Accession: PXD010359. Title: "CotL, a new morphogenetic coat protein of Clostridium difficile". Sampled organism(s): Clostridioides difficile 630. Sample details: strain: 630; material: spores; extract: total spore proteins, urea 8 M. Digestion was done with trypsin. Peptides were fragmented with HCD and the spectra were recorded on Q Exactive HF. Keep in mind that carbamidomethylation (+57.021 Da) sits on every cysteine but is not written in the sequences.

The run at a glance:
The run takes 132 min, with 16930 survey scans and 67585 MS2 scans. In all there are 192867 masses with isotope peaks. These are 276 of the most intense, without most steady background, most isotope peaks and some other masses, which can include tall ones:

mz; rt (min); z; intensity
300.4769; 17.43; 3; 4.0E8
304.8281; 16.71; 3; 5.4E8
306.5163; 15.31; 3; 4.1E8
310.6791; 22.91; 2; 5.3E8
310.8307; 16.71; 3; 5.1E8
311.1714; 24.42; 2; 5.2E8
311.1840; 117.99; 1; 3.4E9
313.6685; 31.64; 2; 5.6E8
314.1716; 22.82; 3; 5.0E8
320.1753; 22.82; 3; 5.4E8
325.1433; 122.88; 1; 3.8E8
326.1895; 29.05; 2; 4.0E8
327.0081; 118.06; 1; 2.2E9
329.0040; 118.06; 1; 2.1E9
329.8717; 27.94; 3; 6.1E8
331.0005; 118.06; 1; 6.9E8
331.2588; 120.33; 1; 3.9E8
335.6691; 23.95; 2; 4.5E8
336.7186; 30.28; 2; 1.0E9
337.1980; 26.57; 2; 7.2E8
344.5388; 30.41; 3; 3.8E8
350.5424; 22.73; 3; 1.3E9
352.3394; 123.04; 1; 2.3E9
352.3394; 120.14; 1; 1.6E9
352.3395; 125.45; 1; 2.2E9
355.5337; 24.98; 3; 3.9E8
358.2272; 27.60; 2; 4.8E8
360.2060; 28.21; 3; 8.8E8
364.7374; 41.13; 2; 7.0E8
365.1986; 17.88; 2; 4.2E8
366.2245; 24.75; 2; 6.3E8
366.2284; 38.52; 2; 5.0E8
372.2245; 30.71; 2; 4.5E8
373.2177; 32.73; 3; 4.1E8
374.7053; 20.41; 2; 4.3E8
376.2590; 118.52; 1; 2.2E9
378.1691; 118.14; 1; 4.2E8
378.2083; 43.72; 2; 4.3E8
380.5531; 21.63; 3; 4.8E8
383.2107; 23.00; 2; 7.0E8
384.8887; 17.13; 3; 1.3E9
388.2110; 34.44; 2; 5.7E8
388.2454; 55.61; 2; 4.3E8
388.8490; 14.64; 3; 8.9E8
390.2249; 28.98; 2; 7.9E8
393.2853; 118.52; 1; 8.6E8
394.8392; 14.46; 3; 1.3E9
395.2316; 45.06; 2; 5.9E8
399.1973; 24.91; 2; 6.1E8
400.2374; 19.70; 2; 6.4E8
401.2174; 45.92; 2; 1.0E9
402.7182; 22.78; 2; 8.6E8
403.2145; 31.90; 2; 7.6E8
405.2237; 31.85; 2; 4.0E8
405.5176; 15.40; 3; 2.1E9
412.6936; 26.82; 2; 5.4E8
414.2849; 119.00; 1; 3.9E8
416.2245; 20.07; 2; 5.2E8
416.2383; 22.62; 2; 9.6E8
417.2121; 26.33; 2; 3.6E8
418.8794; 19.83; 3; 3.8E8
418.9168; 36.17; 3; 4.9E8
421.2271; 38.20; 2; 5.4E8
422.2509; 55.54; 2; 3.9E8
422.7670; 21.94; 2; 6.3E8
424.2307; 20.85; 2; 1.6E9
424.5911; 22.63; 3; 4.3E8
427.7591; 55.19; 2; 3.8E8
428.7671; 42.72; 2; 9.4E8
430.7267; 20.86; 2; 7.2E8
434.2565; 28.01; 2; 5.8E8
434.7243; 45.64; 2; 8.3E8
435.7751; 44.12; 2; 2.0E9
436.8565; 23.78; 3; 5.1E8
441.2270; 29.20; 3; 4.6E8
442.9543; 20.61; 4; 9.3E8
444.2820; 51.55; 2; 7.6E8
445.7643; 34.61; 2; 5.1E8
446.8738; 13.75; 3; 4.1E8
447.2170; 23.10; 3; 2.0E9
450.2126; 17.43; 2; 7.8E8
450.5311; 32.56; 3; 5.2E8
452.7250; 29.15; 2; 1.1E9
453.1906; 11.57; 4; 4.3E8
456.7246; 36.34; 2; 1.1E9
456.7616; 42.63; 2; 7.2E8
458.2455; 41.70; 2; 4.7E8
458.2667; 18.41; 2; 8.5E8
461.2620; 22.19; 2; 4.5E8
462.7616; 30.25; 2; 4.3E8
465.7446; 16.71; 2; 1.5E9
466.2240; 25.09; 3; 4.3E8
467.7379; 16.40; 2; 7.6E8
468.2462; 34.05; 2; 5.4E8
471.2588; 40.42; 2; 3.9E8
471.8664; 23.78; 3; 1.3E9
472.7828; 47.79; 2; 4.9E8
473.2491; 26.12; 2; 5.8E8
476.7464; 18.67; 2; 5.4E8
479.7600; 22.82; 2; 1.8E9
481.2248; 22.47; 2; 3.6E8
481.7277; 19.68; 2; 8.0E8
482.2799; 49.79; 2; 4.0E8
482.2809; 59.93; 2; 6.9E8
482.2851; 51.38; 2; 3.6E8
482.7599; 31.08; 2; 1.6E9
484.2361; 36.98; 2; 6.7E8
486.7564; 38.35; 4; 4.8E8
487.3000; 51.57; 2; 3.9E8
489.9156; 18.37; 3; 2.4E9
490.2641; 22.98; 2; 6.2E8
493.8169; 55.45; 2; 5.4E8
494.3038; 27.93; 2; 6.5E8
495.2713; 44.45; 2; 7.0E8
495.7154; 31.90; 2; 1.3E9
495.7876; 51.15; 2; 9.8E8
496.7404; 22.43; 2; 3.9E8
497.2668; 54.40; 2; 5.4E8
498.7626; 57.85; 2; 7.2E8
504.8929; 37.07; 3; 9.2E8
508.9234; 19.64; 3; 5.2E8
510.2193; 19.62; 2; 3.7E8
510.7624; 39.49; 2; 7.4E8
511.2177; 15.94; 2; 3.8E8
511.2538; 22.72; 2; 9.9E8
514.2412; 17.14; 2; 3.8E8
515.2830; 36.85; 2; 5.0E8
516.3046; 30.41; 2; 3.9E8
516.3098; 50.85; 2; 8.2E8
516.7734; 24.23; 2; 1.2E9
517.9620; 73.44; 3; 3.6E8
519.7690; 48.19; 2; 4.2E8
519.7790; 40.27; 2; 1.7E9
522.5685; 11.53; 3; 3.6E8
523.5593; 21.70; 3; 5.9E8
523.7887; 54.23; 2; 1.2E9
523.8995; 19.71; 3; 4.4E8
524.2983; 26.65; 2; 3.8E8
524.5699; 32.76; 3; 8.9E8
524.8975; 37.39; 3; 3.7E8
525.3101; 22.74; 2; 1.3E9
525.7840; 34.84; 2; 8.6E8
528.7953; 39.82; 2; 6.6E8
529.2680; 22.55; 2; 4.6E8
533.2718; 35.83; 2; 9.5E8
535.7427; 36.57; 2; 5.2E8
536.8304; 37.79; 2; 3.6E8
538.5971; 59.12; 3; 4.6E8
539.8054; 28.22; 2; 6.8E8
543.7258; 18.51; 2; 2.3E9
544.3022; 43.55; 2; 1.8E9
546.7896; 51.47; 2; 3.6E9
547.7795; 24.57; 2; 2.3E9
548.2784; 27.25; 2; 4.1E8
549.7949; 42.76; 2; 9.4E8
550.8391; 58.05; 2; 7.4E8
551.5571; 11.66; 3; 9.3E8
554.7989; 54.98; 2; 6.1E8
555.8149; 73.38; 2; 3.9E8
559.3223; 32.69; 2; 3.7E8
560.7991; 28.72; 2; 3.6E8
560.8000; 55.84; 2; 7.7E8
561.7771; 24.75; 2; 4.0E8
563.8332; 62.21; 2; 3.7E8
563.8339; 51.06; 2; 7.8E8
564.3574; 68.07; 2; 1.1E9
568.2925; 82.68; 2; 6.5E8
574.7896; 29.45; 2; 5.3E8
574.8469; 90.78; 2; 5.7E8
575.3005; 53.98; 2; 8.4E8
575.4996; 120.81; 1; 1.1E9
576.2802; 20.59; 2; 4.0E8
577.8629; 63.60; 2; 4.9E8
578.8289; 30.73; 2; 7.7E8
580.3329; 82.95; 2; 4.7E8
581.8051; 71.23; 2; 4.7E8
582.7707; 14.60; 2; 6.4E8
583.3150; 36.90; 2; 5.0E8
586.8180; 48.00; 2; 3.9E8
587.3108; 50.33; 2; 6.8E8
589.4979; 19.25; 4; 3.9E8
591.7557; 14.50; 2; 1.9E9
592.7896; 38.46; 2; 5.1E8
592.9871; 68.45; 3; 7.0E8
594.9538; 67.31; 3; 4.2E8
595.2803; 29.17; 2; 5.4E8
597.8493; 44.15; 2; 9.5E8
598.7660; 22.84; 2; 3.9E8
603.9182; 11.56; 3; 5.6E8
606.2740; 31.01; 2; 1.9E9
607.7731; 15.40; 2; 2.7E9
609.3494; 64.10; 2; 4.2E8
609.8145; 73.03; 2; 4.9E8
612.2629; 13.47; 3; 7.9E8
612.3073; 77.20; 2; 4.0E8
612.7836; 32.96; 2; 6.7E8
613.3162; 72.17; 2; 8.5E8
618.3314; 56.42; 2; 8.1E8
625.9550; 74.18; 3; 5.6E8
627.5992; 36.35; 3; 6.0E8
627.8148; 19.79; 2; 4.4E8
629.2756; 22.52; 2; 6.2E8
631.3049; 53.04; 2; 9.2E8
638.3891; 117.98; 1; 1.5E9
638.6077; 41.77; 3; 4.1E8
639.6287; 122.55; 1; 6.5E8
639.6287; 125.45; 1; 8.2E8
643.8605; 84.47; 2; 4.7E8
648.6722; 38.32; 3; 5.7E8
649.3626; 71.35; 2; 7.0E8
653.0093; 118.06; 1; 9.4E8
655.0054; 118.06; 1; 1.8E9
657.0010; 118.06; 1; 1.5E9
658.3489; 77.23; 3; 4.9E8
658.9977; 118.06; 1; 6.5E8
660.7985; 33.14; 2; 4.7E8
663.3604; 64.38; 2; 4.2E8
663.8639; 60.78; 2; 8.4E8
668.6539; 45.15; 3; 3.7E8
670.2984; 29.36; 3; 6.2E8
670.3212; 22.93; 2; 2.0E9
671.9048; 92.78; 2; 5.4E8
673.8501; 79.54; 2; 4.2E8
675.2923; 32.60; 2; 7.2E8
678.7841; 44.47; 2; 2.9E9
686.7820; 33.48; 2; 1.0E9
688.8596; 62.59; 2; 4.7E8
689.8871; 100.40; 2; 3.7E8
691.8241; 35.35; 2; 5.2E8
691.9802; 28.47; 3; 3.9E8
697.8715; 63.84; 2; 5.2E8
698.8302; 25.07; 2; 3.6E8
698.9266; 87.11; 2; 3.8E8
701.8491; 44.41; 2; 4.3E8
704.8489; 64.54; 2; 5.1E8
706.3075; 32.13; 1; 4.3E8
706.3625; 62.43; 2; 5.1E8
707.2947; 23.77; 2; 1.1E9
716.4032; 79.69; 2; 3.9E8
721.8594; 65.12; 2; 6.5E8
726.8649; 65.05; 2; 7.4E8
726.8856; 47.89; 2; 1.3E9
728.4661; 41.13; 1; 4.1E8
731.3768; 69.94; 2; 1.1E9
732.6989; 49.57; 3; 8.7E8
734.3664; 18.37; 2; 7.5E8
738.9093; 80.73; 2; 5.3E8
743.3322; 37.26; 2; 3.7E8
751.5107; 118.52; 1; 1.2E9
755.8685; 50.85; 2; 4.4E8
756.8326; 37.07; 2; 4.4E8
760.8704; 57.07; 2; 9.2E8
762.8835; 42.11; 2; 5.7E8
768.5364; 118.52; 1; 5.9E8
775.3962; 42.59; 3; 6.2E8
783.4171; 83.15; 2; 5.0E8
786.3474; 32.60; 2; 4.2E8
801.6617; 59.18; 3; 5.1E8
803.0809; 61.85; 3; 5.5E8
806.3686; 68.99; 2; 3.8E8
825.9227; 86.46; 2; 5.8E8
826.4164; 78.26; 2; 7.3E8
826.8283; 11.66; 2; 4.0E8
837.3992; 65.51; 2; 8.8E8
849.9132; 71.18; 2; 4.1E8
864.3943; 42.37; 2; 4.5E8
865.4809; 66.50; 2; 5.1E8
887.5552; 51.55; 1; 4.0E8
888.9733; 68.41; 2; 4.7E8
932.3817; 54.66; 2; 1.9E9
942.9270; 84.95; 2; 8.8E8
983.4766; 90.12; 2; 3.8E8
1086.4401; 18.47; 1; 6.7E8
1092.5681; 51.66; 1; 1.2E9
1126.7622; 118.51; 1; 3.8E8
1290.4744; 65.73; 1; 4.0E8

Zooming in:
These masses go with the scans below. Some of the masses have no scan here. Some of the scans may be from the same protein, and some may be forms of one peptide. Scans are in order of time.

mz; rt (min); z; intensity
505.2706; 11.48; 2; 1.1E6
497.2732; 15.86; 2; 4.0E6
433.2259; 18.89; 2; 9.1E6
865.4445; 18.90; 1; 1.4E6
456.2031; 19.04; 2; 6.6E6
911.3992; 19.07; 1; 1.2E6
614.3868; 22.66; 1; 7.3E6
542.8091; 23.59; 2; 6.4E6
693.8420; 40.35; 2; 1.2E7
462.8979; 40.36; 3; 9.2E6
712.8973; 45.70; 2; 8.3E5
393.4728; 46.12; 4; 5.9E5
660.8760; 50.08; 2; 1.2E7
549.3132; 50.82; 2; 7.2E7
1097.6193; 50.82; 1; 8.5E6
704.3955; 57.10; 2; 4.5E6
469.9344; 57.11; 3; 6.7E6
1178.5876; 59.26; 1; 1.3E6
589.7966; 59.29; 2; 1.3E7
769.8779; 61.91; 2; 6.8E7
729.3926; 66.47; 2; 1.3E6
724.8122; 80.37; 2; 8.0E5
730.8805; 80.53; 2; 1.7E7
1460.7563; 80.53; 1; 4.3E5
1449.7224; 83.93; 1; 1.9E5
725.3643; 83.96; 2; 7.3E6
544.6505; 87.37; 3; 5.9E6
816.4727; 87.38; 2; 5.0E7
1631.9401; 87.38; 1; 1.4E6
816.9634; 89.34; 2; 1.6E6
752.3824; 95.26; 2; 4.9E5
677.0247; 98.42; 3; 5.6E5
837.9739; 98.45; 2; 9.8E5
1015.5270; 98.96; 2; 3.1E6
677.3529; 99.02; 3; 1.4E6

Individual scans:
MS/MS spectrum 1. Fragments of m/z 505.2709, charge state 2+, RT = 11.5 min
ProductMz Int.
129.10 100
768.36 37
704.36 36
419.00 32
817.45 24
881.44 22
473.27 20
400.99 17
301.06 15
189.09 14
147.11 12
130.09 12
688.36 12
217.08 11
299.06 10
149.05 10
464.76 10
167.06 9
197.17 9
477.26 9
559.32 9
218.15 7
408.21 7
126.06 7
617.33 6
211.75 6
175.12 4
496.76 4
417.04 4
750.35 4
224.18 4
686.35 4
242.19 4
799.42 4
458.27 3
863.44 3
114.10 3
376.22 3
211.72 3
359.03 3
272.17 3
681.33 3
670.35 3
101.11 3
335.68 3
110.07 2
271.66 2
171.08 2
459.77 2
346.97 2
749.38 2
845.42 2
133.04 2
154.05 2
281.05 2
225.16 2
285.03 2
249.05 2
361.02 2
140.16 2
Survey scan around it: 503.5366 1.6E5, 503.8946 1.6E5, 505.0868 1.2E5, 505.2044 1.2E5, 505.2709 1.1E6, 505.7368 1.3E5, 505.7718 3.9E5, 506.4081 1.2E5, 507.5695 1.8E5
Assignment: KLSGM[Oxidation]TGTAK
Match confidence: confident, 99%
Peaks accounted for:
a1 101.11
y1-H2O 129.10
y1-NH3 130.09
y1 147.11
y2 218.15
b2-H2O 224.18
b2-NH3 225.16
b2 242.19
y4 376.22
precursor-CH4SO 2+ 473.27
y5 477.26
precursor-NH3 2+ 496.76
y7-CH4SO 617.33
y8-CH4SO 704.36
y8-H2O 750.35
y8 768.36
y9-CH4SO 817.45
b9-H2O 845.42
b9 863.44
y9 881.44

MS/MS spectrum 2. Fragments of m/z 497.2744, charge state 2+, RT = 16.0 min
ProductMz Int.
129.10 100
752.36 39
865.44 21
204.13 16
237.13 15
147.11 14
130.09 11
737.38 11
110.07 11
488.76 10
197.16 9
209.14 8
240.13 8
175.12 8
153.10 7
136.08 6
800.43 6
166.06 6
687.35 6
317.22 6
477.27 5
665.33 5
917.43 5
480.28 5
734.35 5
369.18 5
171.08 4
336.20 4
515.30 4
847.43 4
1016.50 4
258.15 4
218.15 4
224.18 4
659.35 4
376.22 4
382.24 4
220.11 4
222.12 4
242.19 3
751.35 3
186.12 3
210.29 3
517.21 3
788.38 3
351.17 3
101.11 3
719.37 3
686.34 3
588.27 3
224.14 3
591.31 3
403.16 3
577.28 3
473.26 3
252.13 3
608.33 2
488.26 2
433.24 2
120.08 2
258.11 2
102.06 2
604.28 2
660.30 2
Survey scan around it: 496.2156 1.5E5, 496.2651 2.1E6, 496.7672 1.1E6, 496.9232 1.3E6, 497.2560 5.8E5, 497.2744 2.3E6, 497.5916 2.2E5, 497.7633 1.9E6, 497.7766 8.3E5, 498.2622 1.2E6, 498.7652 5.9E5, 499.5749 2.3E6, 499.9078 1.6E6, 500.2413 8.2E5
Relative to scan 1, this peptide measures about 15.99 Da lighter. Recurring here: that scan's b2, y1, y2, y4 and y5. Shifted by that mass: that scan's b9 to 847.43, y8 to 752.36, y9 to 865.44.
Assignment: KLSGMTGTAK
Match confidence: confident, 99%
Peaks accounted for:
a1 101.11
y1-H2O 129.10
y1-NH3 130.09
y1 147.11
y2 218.15
b2-H2O 224.18
b2 242.19
y4 376.22
y5 477.27
precursor-NH3 2+ 488.76
y7 665.33
y8-H2O 734.35
y8 752.36
b9 847.43
y9 865.44

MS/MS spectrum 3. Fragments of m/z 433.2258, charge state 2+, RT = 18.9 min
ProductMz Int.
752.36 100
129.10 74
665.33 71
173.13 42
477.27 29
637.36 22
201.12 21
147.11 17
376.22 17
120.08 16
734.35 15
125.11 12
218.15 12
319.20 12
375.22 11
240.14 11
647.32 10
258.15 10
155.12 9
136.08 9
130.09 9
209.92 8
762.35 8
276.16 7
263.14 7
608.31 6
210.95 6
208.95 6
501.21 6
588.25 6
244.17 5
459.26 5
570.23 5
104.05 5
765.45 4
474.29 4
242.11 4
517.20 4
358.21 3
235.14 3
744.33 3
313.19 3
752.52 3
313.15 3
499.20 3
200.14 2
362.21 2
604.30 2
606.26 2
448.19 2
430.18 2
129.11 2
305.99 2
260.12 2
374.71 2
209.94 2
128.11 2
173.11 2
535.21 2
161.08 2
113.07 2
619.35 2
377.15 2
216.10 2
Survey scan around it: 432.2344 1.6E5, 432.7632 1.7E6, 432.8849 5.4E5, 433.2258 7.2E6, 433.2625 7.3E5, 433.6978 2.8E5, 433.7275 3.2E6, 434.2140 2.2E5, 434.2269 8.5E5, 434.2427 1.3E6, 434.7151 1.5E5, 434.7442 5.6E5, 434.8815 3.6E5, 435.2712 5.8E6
Relative to scan 2, the neutral mass is about 128.10 Da lighter. Recurring here: scan 2's y1, y2, y4, y5, y7 and y8.
Assignment: LSGMTGTAK
Match confidence: confident, 99%
Peaks accounted for:
immonium M 104.05
y1-H2O 129.10
y1-NH3 130.09
y1 147.11
a2 173.13
y2-H2O 200.14
b2 201.12
y2 218.15
b3-H2O 240.14
TGT-H2O internal 242.11
b3 258.15
TGT internal 260.12
y3 319.20
y4-H2O 358.21
y4 376.22
SGMT internal 377.15
y5-H2O 459.26
y5 477.27
y6 608.31
y7-H2O 647.32
y7 665.33
y8-H2O 734.35
y8 752.36
Likely co-fragmented peptide: VKYVVEK, 2+, precursor 432.76. Ions: y2 276.16, y3 375.22, y4 474.29, y5 637.36, y6 765.45

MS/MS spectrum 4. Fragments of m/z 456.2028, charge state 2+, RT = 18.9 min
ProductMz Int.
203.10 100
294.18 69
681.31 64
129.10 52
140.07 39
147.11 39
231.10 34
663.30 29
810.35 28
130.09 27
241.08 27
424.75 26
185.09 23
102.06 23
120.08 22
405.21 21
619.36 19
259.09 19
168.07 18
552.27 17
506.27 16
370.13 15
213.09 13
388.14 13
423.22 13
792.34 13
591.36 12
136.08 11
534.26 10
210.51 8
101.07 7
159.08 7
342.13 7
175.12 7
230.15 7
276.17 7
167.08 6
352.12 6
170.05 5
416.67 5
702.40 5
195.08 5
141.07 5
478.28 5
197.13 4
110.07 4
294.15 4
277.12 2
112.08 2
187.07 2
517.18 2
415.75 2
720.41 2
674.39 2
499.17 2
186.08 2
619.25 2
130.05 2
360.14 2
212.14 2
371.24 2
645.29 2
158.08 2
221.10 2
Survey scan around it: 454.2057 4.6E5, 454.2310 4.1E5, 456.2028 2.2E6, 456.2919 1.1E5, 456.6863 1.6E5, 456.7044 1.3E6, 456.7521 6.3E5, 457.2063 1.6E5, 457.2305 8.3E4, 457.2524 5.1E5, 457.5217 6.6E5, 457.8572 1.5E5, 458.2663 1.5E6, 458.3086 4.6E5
Assignment: TEEEEFK
Match confidence: confident, 99%
Peaks accounted for:
immonium E 102.06
immonium F 120.08
y1-H2O 129.10
y1-NH3 130.09
y1 147.11
a2 203.10
b2-H2O 213.09
b2 231.10
EE-H2O internal 241.08
EE internal 259.09
y2-H2O 276.17
EF internal 277.12
y2 294.18
b3-H2O 342.13
b3 360.14
EEE-H2O internal 370.13
EEE internal 388.14
y3-H2O 405.21
y3 423.22
EEEE internal 517.18
y4-H2O 534.26
y4 552.27
y5-H2O 663.30
y5 681.31
y6-H2O 792.34
y6 810.35

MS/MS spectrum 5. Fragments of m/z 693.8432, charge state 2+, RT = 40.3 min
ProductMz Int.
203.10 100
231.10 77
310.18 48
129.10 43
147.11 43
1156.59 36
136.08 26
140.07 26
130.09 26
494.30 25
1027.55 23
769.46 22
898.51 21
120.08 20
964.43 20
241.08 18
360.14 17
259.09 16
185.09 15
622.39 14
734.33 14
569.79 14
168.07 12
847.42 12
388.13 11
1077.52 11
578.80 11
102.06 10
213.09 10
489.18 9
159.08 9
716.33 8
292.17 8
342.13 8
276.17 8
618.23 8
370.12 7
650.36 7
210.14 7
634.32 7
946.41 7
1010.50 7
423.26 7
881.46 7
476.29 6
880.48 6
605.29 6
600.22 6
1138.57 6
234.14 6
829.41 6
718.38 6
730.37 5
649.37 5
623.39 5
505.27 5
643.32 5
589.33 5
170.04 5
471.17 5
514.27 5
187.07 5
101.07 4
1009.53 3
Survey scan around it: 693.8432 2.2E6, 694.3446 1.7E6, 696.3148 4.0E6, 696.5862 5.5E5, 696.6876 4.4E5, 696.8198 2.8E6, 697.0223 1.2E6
Relative to scan 4, this peptide measures about 475.28 Da heavier. Shared peaks include scan 4's b2, b3 and y1. Moved by the same mass: that scan's y2 to 769.46 (y6 here), y3 to 898.51 (y7 here), y4 to 1027.55 (y8 here), y5 to 1156.59 (y9 here).
Assignment: TEEEEFKAIYK
Match confidence: confident, 99%
Peaks accounted for:
immonium E 102.06
immonium F 120.08
y1-H2O 129.10
y1-NH3 130.09
immonium Y 136.08
y1 147.11
a2 203.10
b2-H2O 213.09
b2 231.10
EE-H2O internal 241.08
EE internal 259.09
FK internal 276.17
y2-H2O 292.17
y2 310.18
b3-H2O 342.13
b3 360.14
EEE-H2O internal 370.12
EEE internal 388.13
y3 423.26
b4-H2O 471.17
y4-H2O 476.29
b4 489.18
y4 494.30
y8-H2O 2+ 505.27
y8 2+ 514.27
y9-H2O 2+ 569.79
y9 2+ 578.80
b5-H2O 600.22
b5 618.23
y5 622.39
y10-H2O 2+ 634.32
y10 2+ 643.32
y6 769.46
y7 898.51
b8-H2O 946.41
b8 964.43
y8 1027.55
b9 1077.52
y9-H2O 1138.57
y9 1156.59

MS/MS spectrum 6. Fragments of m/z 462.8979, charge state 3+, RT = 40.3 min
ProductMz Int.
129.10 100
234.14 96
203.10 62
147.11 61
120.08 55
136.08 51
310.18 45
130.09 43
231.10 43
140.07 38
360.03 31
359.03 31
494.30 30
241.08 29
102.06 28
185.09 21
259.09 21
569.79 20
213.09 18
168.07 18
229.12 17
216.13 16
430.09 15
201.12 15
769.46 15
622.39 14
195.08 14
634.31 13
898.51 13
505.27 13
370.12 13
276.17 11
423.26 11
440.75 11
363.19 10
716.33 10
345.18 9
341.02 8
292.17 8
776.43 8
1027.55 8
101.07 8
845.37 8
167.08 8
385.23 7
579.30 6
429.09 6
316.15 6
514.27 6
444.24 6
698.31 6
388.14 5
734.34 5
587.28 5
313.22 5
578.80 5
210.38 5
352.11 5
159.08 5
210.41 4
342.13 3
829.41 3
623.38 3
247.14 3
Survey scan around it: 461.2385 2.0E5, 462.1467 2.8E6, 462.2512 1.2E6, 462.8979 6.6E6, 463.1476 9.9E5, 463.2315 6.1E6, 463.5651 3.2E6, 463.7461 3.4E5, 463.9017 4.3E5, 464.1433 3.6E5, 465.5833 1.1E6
Same neutral mass as scan 5, in a different charge state and at about the same time. The peaks in common include scan 5's y3, y4, y5, y6, y7, y8, y8 2+ and y9 2+.
Assignment: TEEEEFKAIYK
Match confidence: confident, 99%
Peaks accounted for:
immonium E 102.06
immonium F 120.08
y1-H2O 129.10
y1-NH3 130.09
immonium Y 136.08
y1 147.11
a2 203.10
b2-H2O 213.09
b2 231.10
EE-H2O internal 241.08
EE internal 259.09
FK internal 276.17
y2-H2O 292.17
y2 310.18
KAI internal 313.22
b3-H2O 342.13
EEE-H2O internal 370.12
y6 2+ 385.23
EEE internal 388.14
y3 423.26
y7-H2O 2+ 440.75
y4 494.30
y8-H2O 2+ 505.27
y8 2+ 514.27
y9-H2O 2+ 569.79
y9 2+ 578.80
y9 2+ iso1 579.30
y5 622.39
y10-H2O 2+ 634.31
y6 769.46
y7 898.51
y8 1027.55

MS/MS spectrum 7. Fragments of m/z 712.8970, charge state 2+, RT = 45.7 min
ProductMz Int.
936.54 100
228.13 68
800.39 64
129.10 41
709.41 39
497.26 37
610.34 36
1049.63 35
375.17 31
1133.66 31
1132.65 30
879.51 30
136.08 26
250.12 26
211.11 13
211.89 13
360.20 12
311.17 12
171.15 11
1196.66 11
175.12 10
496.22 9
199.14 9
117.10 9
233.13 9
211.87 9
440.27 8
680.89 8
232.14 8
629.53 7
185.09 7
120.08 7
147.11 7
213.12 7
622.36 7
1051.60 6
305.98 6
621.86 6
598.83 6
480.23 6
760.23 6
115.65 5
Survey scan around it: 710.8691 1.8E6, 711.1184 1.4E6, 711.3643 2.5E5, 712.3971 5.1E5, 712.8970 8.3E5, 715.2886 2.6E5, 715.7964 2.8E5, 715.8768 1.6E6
Assignment: VQM[Oxidation]IGGIVLHQGR at M+1
Match confidence: confident, 99%
Peaks accounted for:
y1 175.12
b2-NH3 211.11
b2 228.13
y2 232.14
b3-CH4SO 311.17
y3 360.20
b3 375.17
y8 2+ 440.27
y4-NH3 480.23
y4 497.26
y11 2+ 598.83
y5 610.34
y6 709.41
y8 879.51
y9 936.54
y10 1049.63
y11 1196.66

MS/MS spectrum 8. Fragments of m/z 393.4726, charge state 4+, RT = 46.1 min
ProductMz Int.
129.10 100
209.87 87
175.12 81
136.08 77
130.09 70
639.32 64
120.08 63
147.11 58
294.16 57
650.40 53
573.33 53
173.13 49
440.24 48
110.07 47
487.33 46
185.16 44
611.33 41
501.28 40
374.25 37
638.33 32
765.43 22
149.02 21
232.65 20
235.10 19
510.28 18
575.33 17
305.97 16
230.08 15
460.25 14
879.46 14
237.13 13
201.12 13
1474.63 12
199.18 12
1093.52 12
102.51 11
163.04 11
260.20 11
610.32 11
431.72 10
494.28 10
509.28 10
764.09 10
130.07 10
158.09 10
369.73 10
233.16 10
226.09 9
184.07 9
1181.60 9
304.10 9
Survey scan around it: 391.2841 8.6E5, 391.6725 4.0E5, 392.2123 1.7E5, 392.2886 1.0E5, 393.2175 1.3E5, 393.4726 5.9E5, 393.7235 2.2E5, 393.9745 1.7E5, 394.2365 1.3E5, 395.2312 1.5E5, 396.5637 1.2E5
Assignment: GVHVVTVNDYLAKR
Match confidence: confident, 99%
Peaks accounted for:
immonium H 110.07
a2 129.10
immonium Y 136.08
y1-NH3 158.09
VT-CO internal 173.13
y1 175.12
VT internal 201.12
ND internal 230.08
VH internal 237.13
b3 294.16
y3 374.25
y7-NH3 2+ 431.72
y7 2+ 440.24
y4 487.33
b6-H2O 575.33
y5 650.40
y6 765.43
y7 879.46

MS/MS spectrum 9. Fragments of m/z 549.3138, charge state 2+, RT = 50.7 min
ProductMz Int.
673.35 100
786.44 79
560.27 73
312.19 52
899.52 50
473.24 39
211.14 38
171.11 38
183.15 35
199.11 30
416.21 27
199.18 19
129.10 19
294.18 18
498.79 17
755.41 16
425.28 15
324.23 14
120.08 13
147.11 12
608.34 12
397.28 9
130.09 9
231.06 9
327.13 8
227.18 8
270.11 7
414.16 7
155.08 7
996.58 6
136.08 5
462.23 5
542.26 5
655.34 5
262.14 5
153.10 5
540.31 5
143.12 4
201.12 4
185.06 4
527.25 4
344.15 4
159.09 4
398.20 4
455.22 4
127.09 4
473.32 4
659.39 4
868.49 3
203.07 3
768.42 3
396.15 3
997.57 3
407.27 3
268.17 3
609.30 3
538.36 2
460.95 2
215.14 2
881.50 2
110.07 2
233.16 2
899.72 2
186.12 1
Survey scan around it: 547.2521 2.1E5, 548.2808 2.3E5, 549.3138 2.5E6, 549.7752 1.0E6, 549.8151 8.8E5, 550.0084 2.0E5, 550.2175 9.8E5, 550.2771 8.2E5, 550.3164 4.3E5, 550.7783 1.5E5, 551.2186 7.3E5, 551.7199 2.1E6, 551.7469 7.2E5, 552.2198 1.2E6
Assignment: TPLIISGPGDK
Match confidence: confident, 99%
Peaks accounted for:
GP-CO internal 127.09
y1-H2O 129.10
y1-NH3 130.09
y1 147.11
GP internal 155.08
a2 171.11
PL-CO internal 183.15
b2 199.11
LI-CO internal 199.18
IS internal 201.12
PL internal 211.14
LI internal 227.18
y2 262.14
PGD internal 270.11
b3-H2O 294.18
b3 312.19
PLI internal 324.23
GPGD internal 327.13
a4 397.28
y4-H2O 398.20
b4-H2O 407.27
y4 416.21
b4 425.28
y5-H2O 455.22
y5 473.24
y10 2+ 498.79
b5 538.36
precursor-H2O 2+ 540.31
y6-H2O 542.26
y6 560.27
y7-H2O 655.34
y7 673.35
y8-H2O 768.42
y8 786.44
y9-H2O 881.50
y9 899.52
y10 996.58

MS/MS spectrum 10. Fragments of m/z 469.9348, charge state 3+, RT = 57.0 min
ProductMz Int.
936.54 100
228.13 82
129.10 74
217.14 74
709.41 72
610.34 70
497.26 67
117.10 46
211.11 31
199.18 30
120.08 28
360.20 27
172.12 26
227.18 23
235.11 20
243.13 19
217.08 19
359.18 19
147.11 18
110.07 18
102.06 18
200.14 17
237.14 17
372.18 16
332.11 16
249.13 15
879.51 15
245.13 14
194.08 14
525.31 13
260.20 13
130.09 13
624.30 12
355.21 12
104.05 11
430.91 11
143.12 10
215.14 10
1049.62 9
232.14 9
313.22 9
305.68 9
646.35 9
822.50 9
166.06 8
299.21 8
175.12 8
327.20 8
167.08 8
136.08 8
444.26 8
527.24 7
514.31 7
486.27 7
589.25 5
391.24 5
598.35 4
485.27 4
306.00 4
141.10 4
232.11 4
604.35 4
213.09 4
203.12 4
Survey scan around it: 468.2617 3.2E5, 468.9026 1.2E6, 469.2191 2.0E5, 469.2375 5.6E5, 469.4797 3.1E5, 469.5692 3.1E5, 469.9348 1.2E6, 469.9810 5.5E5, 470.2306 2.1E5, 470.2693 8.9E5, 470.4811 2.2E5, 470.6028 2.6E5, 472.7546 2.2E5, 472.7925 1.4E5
Assignment: VQMIGGIVLHQGR
Match confidence: confident, 99%
Peaks accounted for:
immonium M 104.05
immonium H 110.07
y1 175.12
a2 200.14
b2-NH3 211.11
MI-CO internal 217.14
b2 228.13
y2 232.14
MI internal 245.13
y4 2+ 249.13
y5 2+ 305.68
GGIV internal 327.20
y6 2+ 355.21
b3 359.18
y3 360.20
y4 497.26
y10 2+ 525.31
y5 610.34
y12-NH3 2+ 646.35
y6 709.41
y7 822.50
y9 936.54
y10 1049.62

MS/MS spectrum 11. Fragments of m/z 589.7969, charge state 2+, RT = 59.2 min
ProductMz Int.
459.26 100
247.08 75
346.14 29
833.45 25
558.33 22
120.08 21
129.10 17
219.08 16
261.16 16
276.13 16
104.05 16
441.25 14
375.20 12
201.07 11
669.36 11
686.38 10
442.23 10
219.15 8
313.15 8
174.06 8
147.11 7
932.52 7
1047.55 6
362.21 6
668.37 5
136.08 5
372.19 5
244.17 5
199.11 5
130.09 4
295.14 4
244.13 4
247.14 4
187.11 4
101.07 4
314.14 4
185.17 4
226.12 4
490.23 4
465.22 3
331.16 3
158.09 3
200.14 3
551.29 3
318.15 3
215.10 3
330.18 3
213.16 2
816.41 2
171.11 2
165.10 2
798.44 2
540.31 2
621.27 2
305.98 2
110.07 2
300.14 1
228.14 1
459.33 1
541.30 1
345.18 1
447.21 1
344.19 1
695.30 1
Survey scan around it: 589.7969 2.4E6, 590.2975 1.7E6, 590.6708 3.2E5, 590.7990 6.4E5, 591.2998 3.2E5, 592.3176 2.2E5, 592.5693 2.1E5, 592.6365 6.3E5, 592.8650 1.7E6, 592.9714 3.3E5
Assignment: MDVFQVPTNK
Match confidence: confident, 99%
Peaks accounted for:
immonium Q 101.07
immonium M 104.05
immonium F 120.08
y1-H2O 129.10
y1-NH3 130.09
y1 147.11
PT-CO internal 171.11
DV-CO internal 187.11
PT internal 199.11
QV-CO internal 200.14
DV internal 215.10
a2 219.08
VF-CO internal 219.15
QV internal 228.14
y2-NH3 244.13
b2 247.08
VF internal 247.14
y2 261.16
FQ internal 276.13
PTN-H2O internal 295.14
PTN internal 313.15
a3 318.15
y3-H2O 344.19
y3-NH3 345.18
b3 346.14
VFQ internal 375.20
y4-H2O 441.25
y4-NH3 442.23
y4 459.26
DVFQ internal 490.23
y5-H2O 540.31
y5-NH3 541.30
y5 558.33
b5 621.27
y6-H2O 668.37
y6-NH3 669.36
y6 686.38
y7 833.45
y8 932.52
y9 1047.55

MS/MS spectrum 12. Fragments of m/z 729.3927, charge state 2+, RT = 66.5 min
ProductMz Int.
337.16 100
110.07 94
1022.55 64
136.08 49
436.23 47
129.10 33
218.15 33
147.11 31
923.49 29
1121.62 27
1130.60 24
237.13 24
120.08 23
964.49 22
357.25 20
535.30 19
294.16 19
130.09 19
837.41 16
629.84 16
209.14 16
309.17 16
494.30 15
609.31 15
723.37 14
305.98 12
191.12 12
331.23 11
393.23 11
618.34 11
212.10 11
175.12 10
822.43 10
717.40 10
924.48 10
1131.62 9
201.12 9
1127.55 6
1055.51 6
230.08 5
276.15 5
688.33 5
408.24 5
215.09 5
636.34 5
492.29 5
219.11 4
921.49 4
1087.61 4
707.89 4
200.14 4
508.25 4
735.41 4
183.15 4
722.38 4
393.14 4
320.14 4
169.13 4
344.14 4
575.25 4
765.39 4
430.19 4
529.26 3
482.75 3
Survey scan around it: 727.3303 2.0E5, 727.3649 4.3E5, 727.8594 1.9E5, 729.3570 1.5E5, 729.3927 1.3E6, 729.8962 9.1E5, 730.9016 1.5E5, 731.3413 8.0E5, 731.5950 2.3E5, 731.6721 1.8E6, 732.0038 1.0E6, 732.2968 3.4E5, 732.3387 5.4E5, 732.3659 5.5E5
Assignment: [Carbamyl]-GVHVVTVNDYLAK
Match confidence: fairly confident, 85%
Peaks accounted for:
immonium H 110.07
y1-H2O 129.10
y1-NH3 130.09
immonium Y 136.08
y1 147.11
y2-H2O 200.14
y2-NH3 201.12
VH-CO internal 209.14
y2 218.15
ND internal 230.08
VH internal 237.13
a3 309.17
y3 331.23
b3 337.16
NDY internal 393.14
a4 408.24
TVND internal 430.19
b4 436.23
b9 2+ 482.75
y4 494.30
b5 535.30
b6-H2O 618.34
y11 2+ 629.84
b6 636.34
b7-H2O 717.40
y6 723.37
b7 735.41
y7 822.43
y8 923.49
b9 964.49
y9 1022.55
y10 1121.62
b10 1127.55

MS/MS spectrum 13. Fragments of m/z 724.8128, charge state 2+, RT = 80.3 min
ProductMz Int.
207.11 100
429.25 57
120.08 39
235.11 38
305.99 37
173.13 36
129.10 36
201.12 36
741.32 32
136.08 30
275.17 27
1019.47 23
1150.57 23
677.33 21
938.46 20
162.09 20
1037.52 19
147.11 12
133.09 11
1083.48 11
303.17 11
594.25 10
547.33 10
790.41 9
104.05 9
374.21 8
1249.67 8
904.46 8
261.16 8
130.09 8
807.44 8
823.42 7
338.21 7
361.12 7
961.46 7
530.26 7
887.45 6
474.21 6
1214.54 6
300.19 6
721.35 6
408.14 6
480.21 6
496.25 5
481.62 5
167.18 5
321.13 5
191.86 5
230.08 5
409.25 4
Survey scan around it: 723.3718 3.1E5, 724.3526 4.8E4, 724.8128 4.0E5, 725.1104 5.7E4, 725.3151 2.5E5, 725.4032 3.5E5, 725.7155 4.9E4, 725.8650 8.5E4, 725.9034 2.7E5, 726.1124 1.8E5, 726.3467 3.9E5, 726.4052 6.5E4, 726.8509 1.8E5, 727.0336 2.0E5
Assignment: SFMDNLFNM[Oxidation]ADK
Match confidence: fairly confident, 90%
Peaks accounted for:
immonium M 104.05
immonium F 120.08
y1-H2O 129.10
y1-NH3 130.09
y1 147.11
a2 207.11
b2 235.11
MDN internal 361.12
y4 480.21
y5-CH4SO 530.26
y5 594.25
y6-CH4SO 677.33
y6 741.32
y7-CH4SO 790.41
y8-CH4SO 904.46
y9 1083.48
y10 1214.54

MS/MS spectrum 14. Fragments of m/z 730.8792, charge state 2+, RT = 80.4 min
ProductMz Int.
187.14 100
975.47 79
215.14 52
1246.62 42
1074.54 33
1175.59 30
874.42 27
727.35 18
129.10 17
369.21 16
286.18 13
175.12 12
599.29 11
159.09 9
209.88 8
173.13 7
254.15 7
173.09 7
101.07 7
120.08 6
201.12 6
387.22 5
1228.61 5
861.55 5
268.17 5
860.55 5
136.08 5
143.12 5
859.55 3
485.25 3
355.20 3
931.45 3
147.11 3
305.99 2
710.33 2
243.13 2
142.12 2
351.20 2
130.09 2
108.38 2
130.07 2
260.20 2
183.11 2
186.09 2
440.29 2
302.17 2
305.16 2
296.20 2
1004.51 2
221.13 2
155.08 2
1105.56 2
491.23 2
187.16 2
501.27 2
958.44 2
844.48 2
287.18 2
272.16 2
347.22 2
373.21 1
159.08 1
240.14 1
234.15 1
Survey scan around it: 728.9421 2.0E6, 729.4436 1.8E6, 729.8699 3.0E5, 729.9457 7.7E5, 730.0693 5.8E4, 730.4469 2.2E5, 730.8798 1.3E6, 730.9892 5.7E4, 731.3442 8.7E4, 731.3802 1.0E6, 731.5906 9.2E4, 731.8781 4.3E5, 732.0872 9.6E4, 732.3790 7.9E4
Assignment: TLATVTFQNYFR
Match confidence: confident, 99%
Peaks accounted for:
immonium Q 101.07
immonium F 120.08
immonium Y 136.08
AT-H2O internal 155.08
AT internal 173.09
TV-CO internal 173.13
y1 175.12
TV-H2O internal 183.11
a2 187.14
TV internal 201.12
b2 215.14
b3-H2O 268.17
b3 286.18
TVT internal 302.17
y2-NH3 305.16
b4-H2O 369.21
ATVT internal 373.21
b4 387.22
y3 485.25
y4 599.29
y5-NH3 710.33
y5 727.35
y6 874.42
y7-NH3 958.44
y7 975.47
y8 1074.54
y9 1175.59
y10-H2O 1228.61
y10 1246.62

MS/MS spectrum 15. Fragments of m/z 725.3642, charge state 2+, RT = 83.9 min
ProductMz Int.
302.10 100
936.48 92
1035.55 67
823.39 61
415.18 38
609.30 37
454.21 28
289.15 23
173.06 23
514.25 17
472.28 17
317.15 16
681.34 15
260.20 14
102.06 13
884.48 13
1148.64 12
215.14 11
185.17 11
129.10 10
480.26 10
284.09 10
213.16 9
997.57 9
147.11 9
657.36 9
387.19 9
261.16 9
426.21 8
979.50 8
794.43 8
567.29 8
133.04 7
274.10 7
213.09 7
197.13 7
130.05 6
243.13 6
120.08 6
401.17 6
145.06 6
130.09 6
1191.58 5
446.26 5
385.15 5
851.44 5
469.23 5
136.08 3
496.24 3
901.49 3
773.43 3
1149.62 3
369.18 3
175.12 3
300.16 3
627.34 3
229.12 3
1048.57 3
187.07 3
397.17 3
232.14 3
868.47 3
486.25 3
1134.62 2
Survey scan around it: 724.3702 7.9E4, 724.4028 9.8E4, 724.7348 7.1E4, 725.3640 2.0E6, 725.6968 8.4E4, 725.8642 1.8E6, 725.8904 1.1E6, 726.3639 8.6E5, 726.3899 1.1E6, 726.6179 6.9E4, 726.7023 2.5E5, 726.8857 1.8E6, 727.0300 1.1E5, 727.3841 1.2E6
Assignment: DGEIVIVDEFTGR
Match confidence: confident, 99%
Peaks accounted for:
immonium E 102.06
immonium F 120.08
a2 145.06
b2 173.06
y1 175.12
IV-CO internal 185.17
GE internal 187.07
IV internal 213.16
EI-CO internal 215.14
y2 232.14
EI internal 243.13
a3 274.10
b3-H2O 284.09
GEI internal 300.16
b3 302.10
a4 387.19
b4-H2O 397.17
b4 415.18
y4 480.26
a5 486.25
b5-H2O 496.24
b5 514.25
y5 609.30
b6 627.34
y7 823.39
y8 936.48
y9 1035.55
y10 1148.64

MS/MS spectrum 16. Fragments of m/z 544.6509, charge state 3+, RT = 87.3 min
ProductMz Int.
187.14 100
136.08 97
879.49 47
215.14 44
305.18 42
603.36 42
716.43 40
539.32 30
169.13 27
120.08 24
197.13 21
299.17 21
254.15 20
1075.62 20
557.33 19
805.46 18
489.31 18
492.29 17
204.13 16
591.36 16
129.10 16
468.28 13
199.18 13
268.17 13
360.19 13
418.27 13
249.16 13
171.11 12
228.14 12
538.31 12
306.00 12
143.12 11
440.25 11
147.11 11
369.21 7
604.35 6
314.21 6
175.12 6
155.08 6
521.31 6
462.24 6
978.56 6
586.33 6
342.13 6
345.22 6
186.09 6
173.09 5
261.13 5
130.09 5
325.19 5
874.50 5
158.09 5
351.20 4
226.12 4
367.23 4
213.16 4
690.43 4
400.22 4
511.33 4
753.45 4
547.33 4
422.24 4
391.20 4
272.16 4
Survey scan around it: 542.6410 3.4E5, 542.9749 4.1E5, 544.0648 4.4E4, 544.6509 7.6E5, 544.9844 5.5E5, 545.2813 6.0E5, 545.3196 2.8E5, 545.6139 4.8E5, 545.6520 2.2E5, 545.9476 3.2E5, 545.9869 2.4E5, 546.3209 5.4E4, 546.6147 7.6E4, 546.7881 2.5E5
Assignment: TLVATAPVYLNALTGK
Match confidence: confident, 99%
Peaks accounted for:
y1-H2O 129.10
y1-NH3 130.09
immonium Y 136.08
VA-CO internal 143.12
y1 147.11
AT-H2O internal 155.08
NA-CO internal 158.09
VA internal 171.11
AT internal 173.09
NA internal 186.09
a2 187.14
b2-H2O 197.13
y2 204.13
LV internal 213.16
b2 215.14
LN internal 228.14
VAT-H2O internal 254.15
APV internal 268.17
VAT internal 272.16
LNA internal 299.17
y3 305.18
b3 314.21
b4-H2O 367.23
TAPV internal 369.21
YLN internal 391.20
y4 418.27
y8 2+ 440.25
YLNA internal 462.24
b5-H2O 468.28
y5 489.31
y10 2+ 538.31
b6-H2O 539.32
b6 557.33
y7 716.43
b8 753.45
y8 879.49
y9 978.56
y10 1075.62
Likely co-fragmented peptide: LM[Oxidation]VENPEDVVFGLR, 3+, precursor 545.28. Ions: y1 175.12, b2 261.13, y3 345.22, b3 360.19, y4 492.29, y5 591.36, y6 690.43, y7 805.46

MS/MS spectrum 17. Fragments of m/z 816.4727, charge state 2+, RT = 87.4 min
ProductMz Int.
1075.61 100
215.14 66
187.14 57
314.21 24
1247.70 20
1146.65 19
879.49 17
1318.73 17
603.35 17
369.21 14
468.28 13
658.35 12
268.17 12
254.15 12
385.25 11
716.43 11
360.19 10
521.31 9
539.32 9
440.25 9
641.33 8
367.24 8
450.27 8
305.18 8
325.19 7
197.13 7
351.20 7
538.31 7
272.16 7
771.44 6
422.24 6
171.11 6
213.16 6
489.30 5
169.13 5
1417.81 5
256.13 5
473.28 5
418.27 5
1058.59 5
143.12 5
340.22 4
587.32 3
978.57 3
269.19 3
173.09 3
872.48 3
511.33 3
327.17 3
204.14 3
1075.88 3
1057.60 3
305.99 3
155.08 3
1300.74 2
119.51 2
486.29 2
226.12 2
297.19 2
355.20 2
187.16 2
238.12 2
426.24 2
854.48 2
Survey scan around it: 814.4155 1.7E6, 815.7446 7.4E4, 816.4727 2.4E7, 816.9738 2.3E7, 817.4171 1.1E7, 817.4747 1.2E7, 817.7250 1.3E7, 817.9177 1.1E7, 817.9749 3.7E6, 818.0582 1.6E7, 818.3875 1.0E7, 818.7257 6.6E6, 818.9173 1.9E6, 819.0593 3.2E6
Same neutral mass as scan 16, at another charge and at about the same time. Shared peaks include scan 16's y4, y5, y7, y8, y8 2+, y9, y10 and y10 2+.
Assignment: TLVATAPVYLNALTGK
Match confidence: confident, 99%
Peaks accounted for:
VA-CO internal 143.12
AT-H2O internal 155.08
VA internal 171.11
AT internal 173.09
a2 187.14
b2-H2O 197.13
y2 204.14
LV internal 213.16
b2 215.14
VAT-H2O internal 254.15
APV internal 268.17
VAT internal 272.16
y3 305.18
b3 314.21
PVY internal 360.19
b4-H2O 367.24
TAPV internal 369.21
b4 385.25
y4 418.27
y8 2+ 440.25
b5-H2O 468.28
PVYL internal 473.28
b5 486.29
y5 489.30
y10 2+ 538.31
b6-H2O 539.32
PVYLN internal 587.32
y6 603.35
PVYLNA internal 658.35
y7 716.43
y8 879.49
y9 978.57
y10-H2O 1057.60
y10-NH3 1058.59
y10 1075.61
y11 1146.65
y12 1247.70
y13-H2O 1300.74
y13 1318.73
y14 1417.81

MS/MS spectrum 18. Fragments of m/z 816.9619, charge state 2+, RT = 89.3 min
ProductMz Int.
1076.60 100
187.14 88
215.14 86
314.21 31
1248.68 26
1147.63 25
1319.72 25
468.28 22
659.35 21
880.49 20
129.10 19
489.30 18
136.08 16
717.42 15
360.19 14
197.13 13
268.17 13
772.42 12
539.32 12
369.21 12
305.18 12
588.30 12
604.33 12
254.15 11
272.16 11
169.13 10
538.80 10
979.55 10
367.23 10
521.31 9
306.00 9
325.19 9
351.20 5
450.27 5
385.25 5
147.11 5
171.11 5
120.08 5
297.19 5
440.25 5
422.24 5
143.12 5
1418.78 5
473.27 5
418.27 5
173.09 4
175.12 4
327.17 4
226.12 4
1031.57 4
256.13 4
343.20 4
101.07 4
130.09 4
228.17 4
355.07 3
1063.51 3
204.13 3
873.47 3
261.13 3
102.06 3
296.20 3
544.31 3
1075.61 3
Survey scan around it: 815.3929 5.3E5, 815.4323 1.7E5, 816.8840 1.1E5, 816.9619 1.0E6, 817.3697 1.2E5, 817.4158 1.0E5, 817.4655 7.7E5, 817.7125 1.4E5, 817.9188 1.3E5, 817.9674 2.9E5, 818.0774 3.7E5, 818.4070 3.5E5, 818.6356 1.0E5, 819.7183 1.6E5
Compared with scan 16, this peptide measures about 0.98 Da heavier. The peaks in common include that scan's b2, b3, y1, y2, y3, y4 and y5. Shifted by that mass, divided by the ion's charge: scan 16's y7 to 717.42, y8 to 880.49, y9 to 979.55, y10 to 1076.60, y10 2+ to 538.80.
Assignment: TLVATAPVYLN[Deamidated]ALTGK
Match confidence: confident, 99%
Peaks accounted for:
y1-H2O 129.10
y1-NH3 130.09
immonium Y 136.08
VA-CO internal 143.12
y1 147.11
VA internal 171.11
AT internal 173.09
a2 187.14
b2-H2O 197.13
y2 204.13
b2 215.14
VAT-H2O internal 254.15
APV internal 268.17
VAT internal 272.16
b3-H2O 296.20
y3 305.18
b3 314.21
PVY internal 360.19
b4-H2O 367.23
TAPV internal 369.21
b4 385.25
y4 418.27
b5-H2O 468.28
PVYL internal 473.27
y5 489.30
y10 2+ 538.80
b6-H2O 539.32
PVYLN[Deamidated] internal 588.30
y6 604.33
PVYLN[Deamidated]A internal 659.35
y7 717.42
y8 880.49
y9 979.55
y10 1076.60
y11 1147.63
y12 1248.68
y13 1319.72
y14 1418.78

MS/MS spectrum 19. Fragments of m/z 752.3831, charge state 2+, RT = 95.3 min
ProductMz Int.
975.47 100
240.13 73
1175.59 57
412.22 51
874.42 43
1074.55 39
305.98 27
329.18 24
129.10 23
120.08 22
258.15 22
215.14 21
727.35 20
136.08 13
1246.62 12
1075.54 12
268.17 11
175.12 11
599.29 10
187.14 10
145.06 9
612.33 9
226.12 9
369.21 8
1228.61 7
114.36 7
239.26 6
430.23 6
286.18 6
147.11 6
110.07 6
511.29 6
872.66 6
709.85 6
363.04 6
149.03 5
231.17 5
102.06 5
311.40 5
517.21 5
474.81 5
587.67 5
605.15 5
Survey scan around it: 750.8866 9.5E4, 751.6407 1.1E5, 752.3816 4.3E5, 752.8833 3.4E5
Compared with scan 14, this peptide measures about 43.01 Da heavier. The peaks in common include scan 14's y1, y4, y5, y6, y7, y8, y9 and y10. Moved by the same mass: scan 14's b2 to 258.15, b3 to 329.18, b4 to 430.23.
Assignment: [Carbamyl]-TLATVTFQNYFR
Match confidence: fairly confident, 90%
Peaks accounted for:
immonium F 120.08
immonium Y 136.08
b1 145.06
y1 175.12
b2-H2O 240.13
b2 258.15
LAT-H2O internal 268.17
LAT internal 286.18
b3 329.18
b4-H2O 412.22
b4 430.23
b5-H2O 511.29
y4 599.29
y5 727.35
y6 874.42
y7 975.47
y8 1074.55
y9 1175.59
y10-H2O 1228.61
y10 1246.62

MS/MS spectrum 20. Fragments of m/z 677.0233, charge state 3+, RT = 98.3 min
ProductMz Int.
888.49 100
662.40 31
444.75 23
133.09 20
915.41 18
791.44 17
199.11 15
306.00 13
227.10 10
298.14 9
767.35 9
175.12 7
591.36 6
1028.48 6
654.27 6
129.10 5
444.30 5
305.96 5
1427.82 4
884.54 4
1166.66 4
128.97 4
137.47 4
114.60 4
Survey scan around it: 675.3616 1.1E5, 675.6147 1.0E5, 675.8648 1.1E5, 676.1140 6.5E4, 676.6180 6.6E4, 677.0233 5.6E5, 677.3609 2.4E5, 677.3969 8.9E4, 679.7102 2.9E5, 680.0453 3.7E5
Assignment: LANGESIDDILPEAFAVVR
Match confidence: fairly confident, 90%
Peaks accounted for:
y1 175.12
PE-CO internal 199.11
PE internal 227.10
PEA internal 298.14
y4 444.30
y8 2+ 444.75
y5 591.36
y6 662.40
y7 791.44
y8 888.49
b9 915.41
b10 1028.48

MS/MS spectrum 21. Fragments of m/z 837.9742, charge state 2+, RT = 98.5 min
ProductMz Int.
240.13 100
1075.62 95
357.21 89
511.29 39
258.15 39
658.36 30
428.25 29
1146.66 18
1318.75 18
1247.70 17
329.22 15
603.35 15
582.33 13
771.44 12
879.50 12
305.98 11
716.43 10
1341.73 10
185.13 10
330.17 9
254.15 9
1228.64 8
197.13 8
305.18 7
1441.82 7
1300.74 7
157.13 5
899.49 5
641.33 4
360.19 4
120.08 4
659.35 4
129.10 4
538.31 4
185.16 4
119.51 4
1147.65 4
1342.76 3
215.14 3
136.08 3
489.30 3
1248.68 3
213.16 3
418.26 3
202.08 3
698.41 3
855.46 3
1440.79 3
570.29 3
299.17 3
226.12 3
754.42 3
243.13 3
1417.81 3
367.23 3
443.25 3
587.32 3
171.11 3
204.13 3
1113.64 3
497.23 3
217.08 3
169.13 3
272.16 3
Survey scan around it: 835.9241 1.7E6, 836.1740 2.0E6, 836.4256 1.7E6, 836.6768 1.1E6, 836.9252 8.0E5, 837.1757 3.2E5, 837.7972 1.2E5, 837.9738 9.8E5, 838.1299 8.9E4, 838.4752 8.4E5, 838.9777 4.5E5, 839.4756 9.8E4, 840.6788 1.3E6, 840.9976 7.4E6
Compared with scan 16, the neutral mass is about 43.00 Da heavier. Recurring here: scan 16's y2, y3, y4, y5, y7, y8, y10 and y10 2+. Moved by the same mass: that scan's b2 to 258.15, b3 to 357.21.
Assignment: [Carbamyl]-TLVATAPVYLNALTGK
Match confidence: fairly confident, 90%
Peaks accounted for:
y1-H2O 129.10
immonium Y 136.08
AL-CO internal 157.13
PV-CO internal 169.13
VA internal 171.11
AL internal 185.13
LV-CO internal 185.16
PV internal 197.13
y2 204.13
LV internal 213.16
LT internal 215.14
b2-H2O 240.13
VAT-H2O internal 254.15
b2 258.15
VAT internal 272.16
LNA internal 299.17
y3 305.18
a3 329.22
b3 357.21
PVY internal 360.19
y4 418.26
b4 428.25
y5 489.30
b5-H2O 511.29
y10 2+ 538.31
b6-H2O 582.33
PVYLN internal 587.32
y6 603.35
PVYLNA internal 658.36
y7 716.43
y8 879.50
y10 1075.62
y11 1146.66
y12 1247.70
y13-H2O 1300.74
y13 1318.75
y14 1417.81

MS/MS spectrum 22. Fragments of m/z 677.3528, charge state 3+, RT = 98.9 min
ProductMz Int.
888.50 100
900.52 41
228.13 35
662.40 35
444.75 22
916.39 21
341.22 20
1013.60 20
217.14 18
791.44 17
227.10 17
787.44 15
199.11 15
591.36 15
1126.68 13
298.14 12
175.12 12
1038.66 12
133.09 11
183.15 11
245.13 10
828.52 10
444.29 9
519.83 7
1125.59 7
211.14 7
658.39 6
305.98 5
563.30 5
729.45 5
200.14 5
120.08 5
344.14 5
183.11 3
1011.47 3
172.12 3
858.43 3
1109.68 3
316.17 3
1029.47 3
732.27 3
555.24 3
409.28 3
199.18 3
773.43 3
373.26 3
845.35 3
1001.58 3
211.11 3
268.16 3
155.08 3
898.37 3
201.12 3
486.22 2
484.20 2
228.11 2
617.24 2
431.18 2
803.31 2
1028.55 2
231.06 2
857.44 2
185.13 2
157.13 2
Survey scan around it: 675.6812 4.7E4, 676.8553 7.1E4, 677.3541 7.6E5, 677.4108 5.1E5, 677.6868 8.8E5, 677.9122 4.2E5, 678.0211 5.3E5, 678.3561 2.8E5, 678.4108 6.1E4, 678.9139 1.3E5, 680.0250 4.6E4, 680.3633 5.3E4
Relative to scan 20, the neutral mass is about 0.99 Da heavier. The peaks in common include that scan's y1, y4, y5, y6, y7, y8 and y8 2+. Shifted by that mass: that scan's b9 to 916.39, b10 to 1029.47.
Assignment: LAN[Deamidated]GESIDDILPEAFAVVR
Match confidence: fairly confident, 95%
Peaks accounted for:
immonium F 120.08
a2 157.13
y1 175.12
SI-H2O internal 183.11
LP-CO internal 183.15
b2 185.13
PE-CO internal 199.11
SI internal 201.12
LP internal 211.14
PE internal 227.10
DD internal 231.06
PEA internal 298.14
IDD internal 344.14
y3 373.26
SIDD internal 431.18
y4 444.29
y8 2+ 444.75
b5 486.22
b6-H2O 555.24
y5 591.36
y6 662.40
y7-H2O 773.43
y7 791.44
y16-NH3 2+ 857.44
y8 888.50
b9-H2O 898.37
b9 916.39
y9 1001.58
b10-H2O 1011.47
b10 1029.47

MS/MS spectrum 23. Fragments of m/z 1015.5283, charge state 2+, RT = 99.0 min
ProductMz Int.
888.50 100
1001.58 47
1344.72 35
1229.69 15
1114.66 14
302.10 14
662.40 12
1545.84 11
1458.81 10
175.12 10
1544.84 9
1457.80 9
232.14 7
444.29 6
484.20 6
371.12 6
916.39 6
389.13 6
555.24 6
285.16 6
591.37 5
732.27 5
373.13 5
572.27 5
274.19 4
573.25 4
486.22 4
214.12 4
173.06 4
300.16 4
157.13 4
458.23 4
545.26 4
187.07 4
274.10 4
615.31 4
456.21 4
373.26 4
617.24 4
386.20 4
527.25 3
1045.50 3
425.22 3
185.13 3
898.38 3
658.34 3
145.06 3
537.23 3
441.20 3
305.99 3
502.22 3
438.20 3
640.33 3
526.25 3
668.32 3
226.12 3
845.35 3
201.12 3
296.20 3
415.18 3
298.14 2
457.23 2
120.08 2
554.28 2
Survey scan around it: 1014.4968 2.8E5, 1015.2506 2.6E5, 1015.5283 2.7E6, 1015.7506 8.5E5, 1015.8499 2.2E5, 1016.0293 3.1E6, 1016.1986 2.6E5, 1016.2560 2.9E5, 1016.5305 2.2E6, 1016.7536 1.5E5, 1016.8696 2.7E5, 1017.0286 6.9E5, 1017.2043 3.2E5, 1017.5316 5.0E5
Same neutral mass as scan 22, in a different charge state and at about the same time. The peaks in common include scan 22's b9, y1, y3, y4, y5, y6, y8 and y9.
Assignment: LAN[Deamidated]GESIDDILPEAFAVVR
Match confidence: confident, 98%
Peaks accounted for:
immonium F 120.08
N[Deamidated]G-CO internal 145.06
a2 157.13
N[Deamidated]G internal 173.06
y1 175.12
b2 185.13
AN[Deamidated] internal 187.07
SI internal 201.12
GES internal 274.10
y2 274.19
PEA internal 298.14
b3 300.16
N[Deamidated]GE internal 302.10
AN[Deamidated]GE internal 373.13
y3 373.26
N[Deamidated]GES internal 389.13
y4 444.29
IDDI internal 457.23
a5 458.23
b5 486.22
a6 545.26
b6-H2O 555.24
b6 573.25
y5 591.37
PEAFAV internal 615.31
y6 662.40
b7-H2O 668.32
y8 888.50
b9-H2O 898.38
b9 916.39
y9 1001.58
y10 1114.66
y11 1229.69
y12 1344.72
y13 1457.80
y13 iso1 1458.81
y14 1544.84
y14 iso1 1545.84

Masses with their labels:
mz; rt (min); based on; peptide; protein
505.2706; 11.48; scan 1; KLSGM[Oxidation]TGTAK; secA1 (or a close relative)
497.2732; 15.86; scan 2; KLSGMTGTAK; secA1 (or a close relative)
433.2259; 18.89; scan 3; LSGMTGTAK; secA1 (or a close relative)
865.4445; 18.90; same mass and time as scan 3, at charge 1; LSGMTGTAK; secA1 (or a close relative)
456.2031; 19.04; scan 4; TEEEEFK; secA1
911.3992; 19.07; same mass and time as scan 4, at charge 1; TEEEEFK; secA1
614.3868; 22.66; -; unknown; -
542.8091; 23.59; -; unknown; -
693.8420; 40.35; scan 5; TEEEEFKAIYK; secA1
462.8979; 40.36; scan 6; TEEEEFKAIYK; secA1
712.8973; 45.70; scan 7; VQM[Oxidation]IGGIVLHQGR at M+1; secA1
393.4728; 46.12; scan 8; GVHVVTVNDYLAKR; secA1
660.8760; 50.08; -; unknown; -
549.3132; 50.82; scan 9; TPLIISGPGDK; secA1
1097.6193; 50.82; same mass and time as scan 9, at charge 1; TPLIISGPGDK; secA1
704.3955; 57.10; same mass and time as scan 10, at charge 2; VQMIGGIVLHQGR; secA1
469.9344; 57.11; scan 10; VQMIGGIVLHQGR; secA1
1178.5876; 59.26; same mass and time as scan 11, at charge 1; MDVFQVPTNK; secA1
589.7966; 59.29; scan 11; MDVFQVPTNK; secA1
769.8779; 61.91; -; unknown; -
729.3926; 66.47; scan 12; [Carbamyl]-GVHVVTVNDYLAK; secA1
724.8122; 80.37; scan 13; SFMDNLFNM[Oxidation]ADK; secA1
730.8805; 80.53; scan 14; TLATVTFQNYFR; secA1
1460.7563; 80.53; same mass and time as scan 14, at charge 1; TLATVTFQNYFR; secA1
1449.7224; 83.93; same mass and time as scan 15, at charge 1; DGEIVIVDEFTGR; secA1
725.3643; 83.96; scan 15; DGEIVIVDEFTGR; secA1
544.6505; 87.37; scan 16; TLVATAPVYLNALTGK; secA1
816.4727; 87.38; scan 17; TLVATAPVYLNALTGK; secA1
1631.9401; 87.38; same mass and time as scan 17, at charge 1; TLVATAPVYLNALTGK; secA1
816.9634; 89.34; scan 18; TLVATAPVYLN[Deamidated]ALTGK; secA1
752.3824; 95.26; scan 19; [Carbamyl]-TLATVTFQNYFR; secA1
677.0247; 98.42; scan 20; LANGESIDDILPEAFAVVR; secA1
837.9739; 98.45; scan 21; [Carbamyl]-TLVATAPVYLNALTGK; secA1
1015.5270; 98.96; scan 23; LAN[Deamidated]GESIDDILPEAFAVVR; secA1
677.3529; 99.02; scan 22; LAN[Deamidated]GESIDDILPEAFAVVR; secA1

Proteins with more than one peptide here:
- Scans 1, 2, 3, 4, 5, 6, 7, 8, 9, 10, 11, 12, 13, 14, 15, 16, 17, 18, 19, 20, 21, 22 and 23: 14 peptides of Protein translocase subunit SecA 1 (secA1, Q18CN0). These scans cover residues 2-13, 52-70, 84-96, 107-136, 219-229, 309-321, 350-361 and 365-395 of its 891 residues. 2 of the peptides could also come from a close relative.